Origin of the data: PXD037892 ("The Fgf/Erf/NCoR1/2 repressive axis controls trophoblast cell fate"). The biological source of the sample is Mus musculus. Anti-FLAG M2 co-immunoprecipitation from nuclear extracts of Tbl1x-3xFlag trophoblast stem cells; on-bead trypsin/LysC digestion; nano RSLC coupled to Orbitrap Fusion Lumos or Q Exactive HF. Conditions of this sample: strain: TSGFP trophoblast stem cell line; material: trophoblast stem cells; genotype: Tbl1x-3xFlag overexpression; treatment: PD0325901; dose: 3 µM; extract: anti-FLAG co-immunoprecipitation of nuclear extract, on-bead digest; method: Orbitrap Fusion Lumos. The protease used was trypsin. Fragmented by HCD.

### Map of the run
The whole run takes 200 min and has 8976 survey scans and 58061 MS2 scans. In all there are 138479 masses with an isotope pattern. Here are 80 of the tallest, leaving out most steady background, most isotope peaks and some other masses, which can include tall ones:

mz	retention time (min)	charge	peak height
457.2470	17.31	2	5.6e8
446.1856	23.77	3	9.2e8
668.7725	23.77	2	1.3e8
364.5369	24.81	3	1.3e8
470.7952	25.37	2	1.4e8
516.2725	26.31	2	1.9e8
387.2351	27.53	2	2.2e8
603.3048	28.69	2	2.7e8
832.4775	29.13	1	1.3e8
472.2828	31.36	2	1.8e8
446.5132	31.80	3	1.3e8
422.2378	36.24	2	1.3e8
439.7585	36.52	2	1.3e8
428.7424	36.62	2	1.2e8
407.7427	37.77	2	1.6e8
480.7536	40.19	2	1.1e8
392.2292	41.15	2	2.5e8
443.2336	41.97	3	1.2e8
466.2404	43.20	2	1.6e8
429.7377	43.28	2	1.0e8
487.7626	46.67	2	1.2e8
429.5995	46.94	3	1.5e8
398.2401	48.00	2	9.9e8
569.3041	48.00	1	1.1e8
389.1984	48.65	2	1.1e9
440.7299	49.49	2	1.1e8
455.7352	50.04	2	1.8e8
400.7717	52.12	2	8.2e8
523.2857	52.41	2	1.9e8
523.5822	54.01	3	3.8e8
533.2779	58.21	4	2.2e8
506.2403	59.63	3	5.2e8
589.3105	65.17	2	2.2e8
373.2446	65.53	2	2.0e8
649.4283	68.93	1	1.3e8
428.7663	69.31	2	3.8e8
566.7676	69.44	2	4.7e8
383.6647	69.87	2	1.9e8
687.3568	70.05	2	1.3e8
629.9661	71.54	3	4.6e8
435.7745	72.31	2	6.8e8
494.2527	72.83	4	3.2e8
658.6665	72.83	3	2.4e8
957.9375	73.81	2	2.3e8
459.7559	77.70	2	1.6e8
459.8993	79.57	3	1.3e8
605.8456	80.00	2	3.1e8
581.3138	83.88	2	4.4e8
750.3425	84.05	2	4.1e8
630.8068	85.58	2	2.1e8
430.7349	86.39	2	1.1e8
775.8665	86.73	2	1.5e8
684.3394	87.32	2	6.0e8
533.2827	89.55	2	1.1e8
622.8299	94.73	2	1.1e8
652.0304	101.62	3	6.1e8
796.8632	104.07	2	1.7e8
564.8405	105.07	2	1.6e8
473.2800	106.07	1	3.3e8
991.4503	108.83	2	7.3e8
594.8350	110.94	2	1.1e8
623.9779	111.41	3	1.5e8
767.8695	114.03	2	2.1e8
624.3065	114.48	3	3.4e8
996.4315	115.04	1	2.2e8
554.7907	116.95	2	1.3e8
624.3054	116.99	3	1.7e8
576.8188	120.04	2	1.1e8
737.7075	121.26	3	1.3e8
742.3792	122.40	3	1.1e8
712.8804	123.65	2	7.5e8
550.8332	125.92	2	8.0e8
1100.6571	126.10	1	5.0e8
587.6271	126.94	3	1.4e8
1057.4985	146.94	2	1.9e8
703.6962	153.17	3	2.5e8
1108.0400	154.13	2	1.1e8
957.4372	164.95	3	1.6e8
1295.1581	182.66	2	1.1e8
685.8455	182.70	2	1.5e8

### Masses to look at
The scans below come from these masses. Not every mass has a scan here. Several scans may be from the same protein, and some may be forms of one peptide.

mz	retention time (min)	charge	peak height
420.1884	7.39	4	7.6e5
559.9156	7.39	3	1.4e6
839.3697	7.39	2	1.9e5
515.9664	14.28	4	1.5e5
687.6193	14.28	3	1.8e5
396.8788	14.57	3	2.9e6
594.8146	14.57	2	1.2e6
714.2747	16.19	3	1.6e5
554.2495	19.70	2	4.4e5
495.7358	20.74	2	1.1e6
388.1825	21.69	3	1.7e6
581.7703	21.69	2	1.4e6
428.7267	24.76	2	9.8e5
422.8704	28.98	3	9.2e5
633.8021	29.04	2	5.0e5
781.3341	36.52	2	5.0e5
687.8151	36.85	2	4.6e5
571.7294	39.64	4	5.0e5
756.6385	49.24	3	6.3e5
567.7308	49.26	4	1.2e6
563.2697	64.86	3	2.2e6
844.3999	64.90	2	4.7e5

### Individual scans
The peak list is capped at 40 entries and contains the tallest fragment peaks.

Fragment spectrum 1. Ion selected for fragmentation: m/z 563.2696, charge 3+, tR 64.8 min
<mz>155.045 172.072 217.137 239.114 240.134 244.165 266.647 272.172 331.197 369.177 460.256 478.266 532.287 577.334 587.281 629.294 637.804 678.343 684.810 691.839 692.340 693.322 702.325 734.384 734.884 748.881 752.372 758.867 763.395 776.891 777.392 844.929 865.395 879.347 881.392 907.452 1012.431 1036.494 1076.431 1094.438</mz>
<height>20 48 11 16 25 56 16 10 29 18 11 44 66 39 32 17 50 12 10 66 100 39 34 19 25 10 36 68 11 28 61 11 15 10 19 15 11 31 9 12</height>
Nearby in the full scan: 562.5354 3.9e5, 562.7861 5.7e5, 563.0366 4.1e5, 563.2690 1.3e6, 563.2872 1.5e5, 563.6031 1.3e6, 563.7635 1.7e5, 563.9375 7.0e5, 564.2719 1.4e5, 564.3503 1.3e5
Ranking:
#1 GNLETHEDSQVFSPK (99%)
Matched peaks: y2 at 244.165, y3 at 331.197, y4 at 478.266, y5 at 577.334, y8 at 907.452, y9 at 1036.494, y10^2 at 587.281, y11^2 at 637.804, y12^2 at 702.325, y13^2 at 758.867, b2 at 172.072, y4-18 at 460.256, y11-17^2 at 629.294, y12-18^2 at 693.322, b2-17 at 155.045, b8-17 at 879.347, b10-17 at 1094.438, int TH at 239.114

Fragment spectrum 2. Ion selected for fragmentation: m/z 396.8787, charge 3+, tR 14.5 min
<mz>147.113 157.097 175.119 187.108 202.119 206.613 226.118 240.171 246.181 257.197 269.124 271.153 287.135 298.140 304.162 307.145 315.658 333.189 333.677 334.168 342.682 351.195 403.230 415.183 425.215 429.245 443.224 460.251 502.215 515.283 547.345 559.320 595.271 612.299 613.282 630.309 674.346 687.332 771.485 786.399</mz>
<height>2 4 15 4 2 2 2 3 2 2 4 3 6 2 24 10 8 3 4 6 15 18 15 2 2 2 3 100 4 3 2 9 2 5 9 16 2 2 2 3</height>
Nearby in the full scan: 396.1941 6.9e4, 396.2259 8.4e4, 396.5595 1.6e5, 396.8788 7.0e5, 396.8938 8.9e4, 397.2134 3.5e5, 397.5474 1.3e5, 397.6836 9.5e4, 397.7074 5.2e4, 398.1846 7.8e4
Ranking:
#1 KKEEDVGVER (99%)
Matched peaks: y1 at 175.119, y2 at 304.162, y3 at 403.230, y3^2 at 202.119, y4 at 460.251, y5 at 559.320, y6 at 674.346, b2 at 257.197, b4 at 515.283, b5 at 630.309, b5^2 at 315.658, b7 at 786.399, y2-17 at 287.135, y4-17 at 443.224, b2-17 at 240.171, b5-18 at 612.299, b5-17 at 613.282, b5-17^2 at 307.145, int VG at 157.097, int KEED at 502.215

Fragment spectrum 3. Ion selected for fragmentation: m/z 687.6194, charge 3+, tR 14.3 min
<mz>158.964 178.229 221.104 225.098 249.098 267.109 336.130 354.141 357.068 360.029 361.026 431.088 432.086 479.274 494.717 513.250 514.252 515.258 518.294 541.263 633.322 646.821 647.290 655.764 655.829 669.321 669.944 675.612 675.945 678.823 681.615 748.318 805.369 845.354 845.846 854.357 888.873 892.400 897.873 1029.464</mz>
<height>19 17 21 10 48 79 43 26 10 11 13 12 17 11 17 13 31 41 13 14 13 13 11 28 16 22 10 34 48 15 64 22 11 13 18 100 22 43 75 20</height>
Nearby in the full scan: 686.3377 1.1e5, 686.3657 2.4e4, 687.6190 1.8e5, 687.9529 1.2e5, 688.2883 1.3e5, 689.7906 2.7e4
Ranking:
#1 EHSPDSDTYHSGDDKNEK (99%)
Matched peaks: y4 at 518.294, y5 at 633.322, y7 at 805.369, y8 at 892.400, y9 at 1029.464, y11^2 at 647.290, y13^2 at 748.318, y15^2 at 854.357, y16^2 at 897.873, b2 at 267.109, b3 at 354.141, y15-18^2 at 845.354, y15-17^2 at 845.846, y16-18^2 at 888.873, b2-18 at 249.098, b3-18 at 336.130, parent-18^3 at 681.615, int HS at 225.098

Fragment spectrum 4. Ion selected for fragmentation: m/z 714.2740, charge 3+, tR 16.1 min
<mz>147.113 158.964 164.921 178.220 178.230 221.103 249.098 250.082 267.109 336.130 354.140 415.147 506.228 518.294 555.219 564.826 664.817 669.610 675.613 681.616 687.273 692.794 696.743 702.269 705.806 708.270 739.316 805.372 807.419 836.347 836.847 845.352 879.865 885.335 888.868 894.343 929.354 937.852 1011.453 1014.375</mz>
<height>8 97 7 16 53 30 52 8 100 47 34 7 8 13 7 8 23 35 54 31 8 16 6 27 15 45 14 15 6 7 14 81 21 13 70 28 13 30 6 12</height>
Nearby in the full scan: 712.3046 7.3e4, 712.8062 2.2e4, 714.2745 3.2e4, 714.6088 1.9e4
Relative to scan 3, the neutral mass is about 79.96 Da heavier. Shared peaks include that scan's b2, b3, y4 and y7. Shifted by that mass, divided by the ion's charge: that scan's y11^2 to 687.273, y15^2 to 894.343, y16^2 to 937.852.
Ranking:
#1 EHSPDSDTYHS(+79.97)GDDKNEK (85%)
Matched peaks: y1 at 147.113, y4 at 518.294, y7 at 805.372, y9^2 at 555.219, y11^2 at 687.273, y15^2 at 894.343, y16^2 at 937.852, b2 at 267.109, b3 at 354.140, y9-98 at 1011.453, y9-98^2 at 506.228, y13-98^2 at 739.316, y15-98^2 at 845.352, y15-18^2 at 885.335, y16-98^2 at 888.868, y16-17^2 at 929.354, b2-18 at 249.098, b3-18 at 336.130, b9-18 at 1014.375, parent-98^3 at 681.616, parent-18^3 at 708.270, int PDSD at 415.147

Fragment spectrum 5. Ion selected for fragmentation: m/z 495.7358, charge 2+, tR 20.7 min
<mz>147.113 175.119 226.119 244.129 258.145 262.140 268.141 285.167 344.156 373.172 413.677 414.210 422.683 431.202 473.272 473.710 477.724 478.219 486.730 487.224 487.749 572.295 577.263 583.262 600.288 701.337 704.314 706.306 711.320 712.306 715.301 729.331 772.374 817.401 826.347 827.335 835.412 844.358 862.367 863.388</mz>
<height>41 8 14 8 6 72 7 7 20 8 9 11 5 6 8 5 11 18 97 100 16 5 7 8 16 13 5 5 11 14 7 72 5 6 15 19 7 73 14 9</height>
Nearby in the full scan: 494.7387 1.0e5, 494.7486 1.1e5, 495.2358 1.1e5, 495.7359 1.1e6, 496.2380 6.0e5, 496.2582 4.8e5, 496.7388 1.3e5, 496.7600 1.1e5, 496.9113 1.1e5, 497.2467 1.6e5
Ranking:
#1 QREWEDK (99%)
Matched peaks: y1 at 147.113, y2 at 262.140, y4 at 577.263, y5 at 706.306, b2 at 285.167, b3 at 414.210, b4 at 600.288, b5 at 729.331, b6 at 844.358, b6^2 at 422.683, y2-18 at 244.129, y3-18 at 373.172, b2-17 at 268.141, b4-17 at 583.262, b5-18 at 711.320, b5-17 at 712.306, b6-18 at 826.347, b6-17 at 827.335, b6-18^2 at 413.677, a4 at 572.295, a5 at 701.337, parent-18^2 at 486.730, parent-17^2 at 487.224

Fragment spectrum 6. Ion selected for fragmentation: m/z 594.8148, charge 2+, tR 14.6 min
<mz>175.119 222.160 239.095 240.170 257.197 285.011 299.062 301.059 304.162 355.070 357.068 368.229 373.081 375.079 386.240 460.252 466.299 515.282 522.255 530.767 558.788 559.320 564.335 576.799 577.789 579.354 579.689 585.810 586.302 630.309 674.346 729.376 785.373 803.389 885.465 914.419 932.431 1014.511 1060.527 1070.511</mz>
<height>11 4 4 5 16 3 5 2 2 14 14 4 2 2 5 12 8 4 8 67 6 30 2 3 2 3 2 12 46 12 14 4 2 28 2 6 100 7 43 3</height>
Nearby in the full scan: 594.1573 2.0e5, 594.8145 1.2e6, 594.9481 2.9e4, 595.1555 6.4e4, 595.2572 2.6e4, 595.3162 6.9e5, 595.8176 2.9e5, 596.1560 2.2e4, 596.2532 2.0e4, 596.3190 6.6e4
The same neutral mass as scan 2, at another charge and at about the same time. Recurring here: that scan's b2, b4, b5, y1, y2, y4, y5 and y6.
Ranking:
#1 KKEEDVGVER (99%)
Matched peaks: y1 at 175.119, y2 at 304.162, y4 at 460.252, y5 at 559.320, y6 at 674.346, y7 at 803.389, y8 at 932.431, y9 at 1060.527, y9^2 at 530.767, b2 at 257.197, b3 at 386.240, b4 at 515.282, b5 at 630.309, b6 at 729.376, b8 at 885.465, b9 at 1014.511, y7-18 at 785.373, y8-18 at 914.419, y9-17^2 at 522.255, b2-17 at 240.170, b3-18 at 368.229, parent-18^2 at 585.810, parent-17^2 at 586.302

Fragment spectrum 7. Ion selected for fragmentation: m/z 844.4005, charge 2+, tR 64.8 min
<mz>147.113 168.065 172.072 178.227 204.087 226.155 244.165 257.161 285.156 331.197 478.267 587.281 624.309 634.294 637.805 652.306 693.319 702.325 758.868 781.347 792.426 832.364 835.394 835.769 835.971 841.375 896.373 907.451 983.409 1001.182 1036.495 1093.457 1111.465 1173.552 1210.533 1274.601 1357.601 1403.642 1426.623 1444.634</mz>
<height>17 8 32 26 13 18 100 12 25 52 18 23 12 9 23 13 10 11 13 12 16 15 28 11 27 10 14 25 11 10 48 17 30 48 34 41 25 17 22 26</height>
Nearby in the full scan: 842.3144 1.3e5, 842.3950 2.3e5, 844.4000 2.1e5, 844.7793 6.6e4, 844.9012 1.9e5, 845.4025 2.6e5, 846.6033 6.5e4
Same neutral mass as scan 1, in a different charge state and at about the same time. Recurring here: scan 1's y3, y4, y8, y9, y10^2, y11^2, y12^2 and y13^2.
Ranking:
#1 GNLETHEDSQVFSPK (99%)
Matched peaks: y1 at 147.113, y2 at 244.165, y3 at 331.197, y4 at 478.267, y7 at 792.426, y8 at 907.451, y9 at 1036.495, y10 at 1173.552, y10^2 at 587.281, y11 at 1274.601, y11^2 at 637.805, y12 at 1403.642, y12^2 at 702.325, y13^2 at 758.868, b2 at 172.072, b3 at 285.156, b6 at 652.306, b7 at 781.347, b8 at 896.373, b9 at 983.409, b10 at 1111.465, b11 at 1210.533, b12 at 1357.601, b13 at 1444.634, y2-18 at 226.155, y12-18^2 at 693.319, b6-18 at 634.294, b10-18 at 1093.457, b13-18 at 1426.623, a3 at 257.161, a6 at 624.309, parent-18^2 at 835.394

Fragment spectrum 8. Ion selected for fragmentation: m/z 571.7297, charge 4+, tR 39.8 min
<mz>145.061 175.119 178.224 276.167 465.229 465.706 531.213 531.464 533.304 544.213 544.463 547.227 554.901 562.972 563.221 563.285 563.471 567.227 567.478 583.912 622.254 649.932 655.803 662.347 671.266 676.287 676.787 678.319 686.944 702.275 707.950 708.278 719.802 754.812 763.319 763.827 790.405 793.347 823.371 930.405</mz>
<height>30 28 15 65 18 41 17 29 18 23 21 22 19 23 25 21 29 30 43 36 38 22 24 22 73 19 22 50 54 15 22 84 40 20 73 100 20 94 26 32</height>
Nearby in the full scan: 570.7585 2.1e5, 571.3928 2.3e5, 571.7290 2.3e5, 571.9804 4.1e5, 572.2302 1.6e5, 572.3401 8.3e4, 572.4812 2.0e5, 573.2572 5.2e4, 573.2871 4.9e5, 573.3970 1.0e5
Ranking:
#1 GSQM(+15.99)DSHSSGSNYHDSWETR (99%)
Matched peaks: y1 at 175.119, y2 at 276.167, y5 at 678.319, y6 at 793.347, y7 at 930.405, y7^2 at 465.706, y11^2 at 676.287, y12^2 at 719.802, y13^2 at 763.319, y14^3 at 554.901, y15^3 at 583.912, y16^3 at 622.254, y17^3 at 671.266, b2 at 145.061, y13-17^2 at 754.812, parent-18^4 at 567.227, parent-17^4 at 567.478, y11^2 iso1 at 676.787, y13^2 iso1 at 763.827
Another precursor seems to contribute: AQHEGTAGAVQEGSITR, 3+, precursor 571.28. Ions: y5 at 533.304, y6 at 662.347, y7 at 790.405, b9 at 823.371

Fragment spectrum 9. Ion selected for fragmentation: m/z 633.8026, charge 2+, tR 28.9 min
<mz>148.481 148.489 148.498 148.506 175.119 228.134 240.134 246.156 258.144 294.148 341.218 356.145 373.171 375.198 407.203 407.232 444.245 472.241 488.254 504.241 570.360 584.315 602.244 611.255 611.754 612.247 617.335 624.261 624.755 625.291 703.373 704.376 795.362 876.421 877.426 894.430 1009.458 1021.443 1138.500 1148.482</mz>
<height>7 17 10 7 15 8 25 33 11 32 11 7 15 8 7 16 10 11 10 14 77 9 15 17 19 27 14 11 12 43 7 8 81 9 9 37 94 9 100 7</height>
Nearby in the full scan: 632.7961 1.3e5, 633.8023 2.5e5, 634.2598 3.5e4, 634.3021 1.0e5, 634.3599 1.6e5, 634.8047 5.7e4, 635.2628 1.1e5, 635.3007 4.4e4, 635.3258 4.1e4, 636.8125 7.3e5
Ranking:
#1 KEDVYQEEAR (99%)
Matched peaks: y1 at 175.119, y2 at 246.156, y3 at 375.198, y4 at 504.241, y6 at 795.362, y7 at 894.430, y8 at 1009.458, y9 at 1138.500, b2 at 258.144, b3 at 373.171, b4 at 472.241, b8 at 1021.443, y7-18 at 876.421, b2-18 at 240.134, b3-17 at 356.145, a4 at 444.245, parent-17^2 at 625.291, y7-18 iso1 at 877.426

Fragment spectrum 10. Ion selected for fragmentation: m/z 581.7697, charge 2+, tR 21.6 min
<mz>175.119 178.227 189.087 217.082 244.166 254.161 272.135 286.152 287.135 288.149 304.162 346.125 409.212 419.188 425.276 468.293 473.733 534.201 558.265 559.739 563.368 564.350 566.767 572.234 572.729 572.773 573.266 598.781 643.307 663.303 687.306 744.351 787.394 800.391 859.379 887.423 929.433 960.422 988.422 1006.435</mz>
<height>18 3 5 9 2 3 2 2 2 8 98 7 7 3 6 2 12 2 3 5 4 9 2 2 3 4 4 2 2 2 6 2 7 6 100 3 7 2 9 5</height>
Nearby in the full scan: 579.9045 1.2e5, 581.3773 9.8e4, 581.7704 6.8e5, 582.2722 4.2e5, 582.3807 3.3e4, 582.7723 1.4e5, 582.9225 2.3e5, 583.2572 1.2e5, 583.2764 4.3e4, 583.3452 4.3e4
Ranking:
#1 SEELERDER (99%)
Matched peaks: y1 at 175.119, y2 at 304.162, y3 at 419.188, y4^2 at 288.149, y6^2 at 409.212, y7^2 at 473.733, b2 at 217.082, b3 at 346.125, b6 at 744.351, b7 at 859.379, b8 at 988.422, y2-18 at 286.152, y2-17 at 287.135, y4-17 at 558.265, y5-17 at 687.306, y6-17 at 800.391, y7-17 at 929.433, a2 at 189.087, a8 at 960.422, int RD at 272.135

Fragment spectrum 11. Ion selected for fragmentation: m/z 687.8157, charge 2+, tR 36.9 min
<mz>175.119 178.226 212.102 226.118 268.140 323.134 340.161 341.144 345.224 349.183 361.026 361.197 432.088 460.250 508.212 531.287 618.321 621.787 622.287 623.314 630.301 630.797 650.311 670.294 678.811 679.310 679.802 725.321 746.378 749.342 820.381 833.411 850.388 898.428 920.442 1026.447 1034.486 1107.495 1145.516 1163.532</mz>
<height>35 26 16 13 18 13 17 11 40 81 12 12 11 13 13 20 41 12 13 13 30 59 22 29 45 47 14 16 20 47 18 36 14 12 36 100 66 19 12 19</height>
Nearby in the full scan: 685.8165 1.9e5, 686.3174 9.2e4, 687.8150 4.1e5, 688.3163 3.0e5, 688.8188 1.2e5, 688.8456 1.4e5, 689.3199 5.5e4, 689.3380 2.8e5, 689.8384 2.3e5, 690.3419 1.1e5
Ranking:
#1 (-17.03)-QREQAESVDSSR (90%)
Matched peaks: y1 at 175.119, y3 at 349.183, y6 at 650.311, y8 at 850.388, y10 at 1107.495, b2 at 268.140, b6 at 725.321, b9 at 1026.447, b4-17 at 508.212, parent-18^2 at 678.811, parent-18^2 iso1 at 679.310

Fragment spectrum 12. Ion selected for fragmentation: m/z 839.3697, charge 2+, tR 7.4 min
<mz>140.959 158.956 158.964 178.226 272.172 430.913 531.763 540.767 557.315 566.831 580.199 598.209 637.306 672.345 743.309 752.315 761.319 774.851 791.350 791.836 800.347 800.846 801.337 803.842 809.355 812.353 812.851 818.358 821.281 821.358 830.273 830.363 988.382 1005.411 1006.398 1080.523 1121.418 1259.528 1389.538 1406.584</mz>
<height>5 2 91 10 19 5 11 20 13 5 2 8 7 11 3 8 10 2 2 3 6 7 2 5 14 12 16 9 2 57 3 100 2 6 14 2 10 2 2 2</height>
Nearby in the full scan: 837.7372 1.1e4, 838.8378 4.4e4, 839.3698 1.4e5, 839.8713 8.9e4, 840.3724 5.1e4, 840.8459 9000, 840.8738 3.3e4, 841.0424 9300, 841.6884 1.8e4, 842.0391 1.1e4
Ranking:
#1 ESEHDHRDDREPR (99%)
Matched peaks: y2 at 272.172, y4 at 557.315, y5 at 672.345, y8 at 1080.523, y8^2 at 540.767, y12^2 at 774.851, b5 at 598.209, b8 at 1006.398, b9 at 1121.418, b11 at 1406.584, b12^2 at 752.315, y8-18^2 at 531.763, b5-18 at 580.199, b8-18 at 988.382, b10-18 at 1259.528, b11-17 at 1389.538, b12-18^2 at 743.309, parent-18^2 at 830.363

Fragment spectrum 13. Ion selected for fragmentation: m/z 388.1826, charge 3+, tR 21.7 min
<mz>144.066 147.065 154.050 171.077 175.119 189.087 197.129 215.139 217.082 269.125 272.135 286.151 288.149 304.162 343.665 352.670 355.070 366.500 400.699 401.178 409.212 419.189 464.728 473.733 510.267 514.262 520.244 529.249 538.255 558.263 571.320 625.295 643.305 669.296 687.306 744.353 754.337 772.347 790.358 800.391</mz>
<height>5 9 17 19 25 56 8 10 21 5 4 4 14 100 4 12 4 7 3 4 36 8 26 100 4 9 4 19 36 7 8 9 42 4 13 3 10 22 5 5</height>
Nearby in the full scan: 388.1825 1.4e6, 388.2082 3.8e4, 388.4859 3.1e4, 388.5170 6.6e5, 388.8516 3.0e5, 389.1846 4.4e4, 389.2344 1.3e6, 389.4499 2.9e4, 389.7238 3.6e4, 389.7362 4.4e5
The same neutral mass as scan 10, at another charge and at about the same time. Shared peaks include that scan's b2, b6, y1, y2, y3, y4^2, y6^2 and y7^2.
Ranking:
#1 SEELERDER (99%)
Matched peaks: y1 at 175.119, y2 at 304.162, y3 at 419.189, y4^2 at 288.149, y5^2 at 352.670, y6^2 at 409.212, y7^2 at 473.733, y8^2 at 538.255, b2 at 217.082, b6 at 744.353, y2-18 at 286.151, y3-18 at 401.178, y4-17 at 558.263, y5-17 at 687.306, y5-18^2 at 343.665, y6-17 at 800.391, y6-17^2 at 400.699, y7-18^2 at 464.728, y8-18^2 at 529.249, a2 at 189.087, int RD at 272.135, int LERD at 514.262

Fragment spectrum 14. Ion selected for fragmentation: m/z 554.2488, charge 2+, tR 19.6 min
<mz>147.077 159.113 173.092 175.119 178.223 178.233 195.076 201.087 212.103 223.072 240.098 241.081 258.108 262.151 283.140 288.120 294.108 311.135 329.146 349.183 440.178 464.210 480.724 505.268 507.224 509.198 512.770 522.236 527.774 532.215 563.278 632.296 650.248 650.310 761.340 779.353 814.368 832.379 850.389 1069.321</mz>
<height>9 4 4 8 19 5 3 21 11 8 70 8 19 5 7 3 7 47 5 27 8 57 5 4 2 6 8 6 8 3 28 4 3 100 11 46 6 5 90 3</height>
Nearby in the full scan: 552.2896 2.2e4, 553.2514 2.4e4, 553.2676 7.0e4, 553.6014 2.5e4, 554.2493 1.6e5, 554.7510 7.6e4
Compared with scan 11, the neutral mass is about 267.13 Da lighter. The peaks in common include that scan's y1, y3, y6 and y8.
Ranking:
#1 EQAESVDSSR (99%)
Matched peaks: y1 at 175.119, y2 at 262.151, y3 at 349.183, y4 at 464.210, y5 at 563.278, y6 at 650.310, y7 at 779.353, y8 at 850.389, b2 at 258.108, b3 at 329.146, y6-18 at 632.296, y7-18 at 761.340, y8-18 at 832.379, y9-18^2 at 480.724, b2-18 at 240.098, b2-17 at 241.081, b3-18 at 311.135, b4-18 at 440.178, int AE-28 at 173.092, int AE at 201.087, int AES at 288.120

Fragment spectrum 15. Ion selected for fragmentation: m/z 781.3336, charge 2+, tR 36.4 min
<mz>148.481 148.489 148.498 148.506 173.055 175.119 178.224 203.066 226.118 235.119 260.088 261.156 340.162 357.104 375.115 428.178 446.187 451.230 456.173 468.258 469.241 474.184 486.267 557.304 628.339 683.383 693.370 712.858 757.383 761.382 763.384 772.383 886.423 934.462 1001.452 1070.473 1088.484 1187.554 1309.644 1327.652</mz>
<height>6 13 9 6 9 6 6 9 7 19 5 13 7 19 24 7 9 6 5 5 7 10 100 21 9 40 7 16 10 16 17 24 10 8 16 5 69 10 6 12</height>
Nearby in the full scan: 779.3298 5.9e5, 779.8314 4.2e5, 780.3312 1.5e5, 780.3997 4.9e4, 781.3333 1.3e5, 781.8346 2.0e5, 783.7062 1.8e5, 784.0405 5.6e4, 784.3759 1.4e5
Ranking:
#1 GDSDVSDEEAAPQNK (99%)
Matched peaks: y2 at 261.156, y4 at 486.267, y5 at 557.304, y6 at 628.339, y7 at 757.383, y8 at 886.423, y9 at 1001.452, y10 at 1088.484, y11 at 1187.554, b2 at 173.055, b3 at 260.088, b4 at 375.115, b5 at 474.184, y4-18 at 468.258, y4-17 at 469.241, y10-18 at 1070.473, b4-18 at 357.104, b5-18 at 456.173, a5 at 446.187, int DS at 203.066, int PQ at 226.118, int PQN at 340.162

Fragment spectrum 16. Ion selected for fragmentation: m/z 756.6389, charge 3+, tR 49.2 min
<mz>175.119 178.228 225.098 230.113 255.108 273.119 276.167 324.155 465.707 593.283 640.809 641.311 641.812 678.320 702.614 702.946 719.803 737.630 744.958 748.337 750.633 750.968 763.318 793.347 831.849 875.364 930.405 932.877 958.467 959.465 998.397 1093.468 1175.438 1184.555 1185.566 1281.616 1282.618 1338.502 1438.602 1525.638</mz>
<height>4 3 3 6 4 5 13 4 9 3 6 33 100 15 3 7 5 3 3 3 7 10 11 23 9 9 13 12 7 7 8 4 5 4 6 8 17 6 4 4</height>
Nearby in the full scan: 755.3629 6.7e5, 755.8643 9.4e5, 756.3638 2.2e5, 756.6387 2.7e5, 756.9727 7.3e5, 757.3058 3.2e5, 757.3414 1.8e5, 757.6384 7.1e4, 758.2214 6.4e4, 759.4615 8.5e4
Against scan 8, this peptide measures about 15.99 Da lighter. The peaks in common include that scan's y1, y2, y5, y6, y7, y7^2, y12^2 and y13^2.
Ranking:
#1 GSQMDSHSSGSNYHDSWETR (99%)
Matched peaks: y1 at 175.119, y2 at 276.167, y5 at 678.320, y6 at 793.347, y7 at 930.405, y7^2 at 465.707, y8 at 1093.468, y12 at 1438.602, y12^2 at 719.803, y13 at 1525.638, y13^2 at 763.318, y14^2 at 831.849, y15^2 at 875.364, y16^2 at 932.877, y17^2 at 998.397, y19^3 at 737.630, b3 at 273.119, b12 at 1175.438, b13 at 1338.502, b3-18 at 255.108, parent-18^3 at 750.633, parent-17^3 at 750.968, int SH at 225.098

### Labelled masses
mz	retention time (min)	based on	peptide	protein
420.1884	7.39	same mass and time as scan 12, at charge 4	ESEHDHRDDREPR	Zc3h13
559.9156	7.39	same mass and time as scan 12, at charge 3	ESEHDHRDDREPR	Zc3h13
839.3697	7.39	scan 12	ESEHDHRDDREPR	Zc3h13
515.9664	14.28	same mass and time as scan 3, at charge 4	EHSPDSDTYHSGDDKNEK	Zc3h13
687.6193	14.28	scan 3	EHSPDSDTYHSGDDKNEK	Zc3h13
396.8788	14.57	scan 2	KKEEDVGVER	Zc3h13
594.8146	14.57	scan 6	KKEEDVGVER	Zc3h13
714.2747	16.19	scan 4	EHSPDSDTYHS(+79.97)GDDKNEK	Zc3h13
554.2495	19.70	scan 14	EQAESVDSSR	Zc3h13
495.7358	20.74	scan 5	QREWEDK	Zc3h13
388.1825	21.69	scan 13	SEELERDER	Zc3h13
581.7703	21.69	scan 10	SEELERDER	Zc3h13
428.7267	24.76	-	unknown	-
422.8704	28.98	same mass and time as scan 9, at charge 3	KEDVYQEEAR	Zc3h13
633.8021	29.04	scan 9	KEDVYQEEAR	Zc3h13
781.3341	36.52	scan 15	GDSDVSDEEAAPQNK	Zc3h13
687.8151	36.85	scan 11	(-17.03)-QREQAESVDSSR	Zc3h13
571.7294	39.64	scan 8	GSQM(+15.99)DSHSSGSNYHDSWETR	Zc3h13
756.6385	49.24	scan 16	GSQMDSHSSGSNYHDSWETR	Zc3h13
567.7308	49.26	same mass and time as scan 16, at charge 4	GSQMDSHSSGSNYHDSWETR	Zc3h13
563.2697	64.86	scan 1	GNLETHEDSQVFSPK	Zc3h13
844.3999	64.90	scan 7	GNLETHEDSQVFSPK	Zc3h13

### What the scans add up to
- Scans 1, 2, 3, 4, 5, 6, 7, 8, 9, 10, 11, 12, 13, 14, 15 and 16: 11 peptides of Zinc finger CCCH domain-containing protein 13 (Zc3h13, E9Q784). These scans cover residues 434-446, 579-588, 641-660, 712-720, 861-867, 919-936, 996-1007, 1047-1071 and 1088-1102 of its 1729 residues.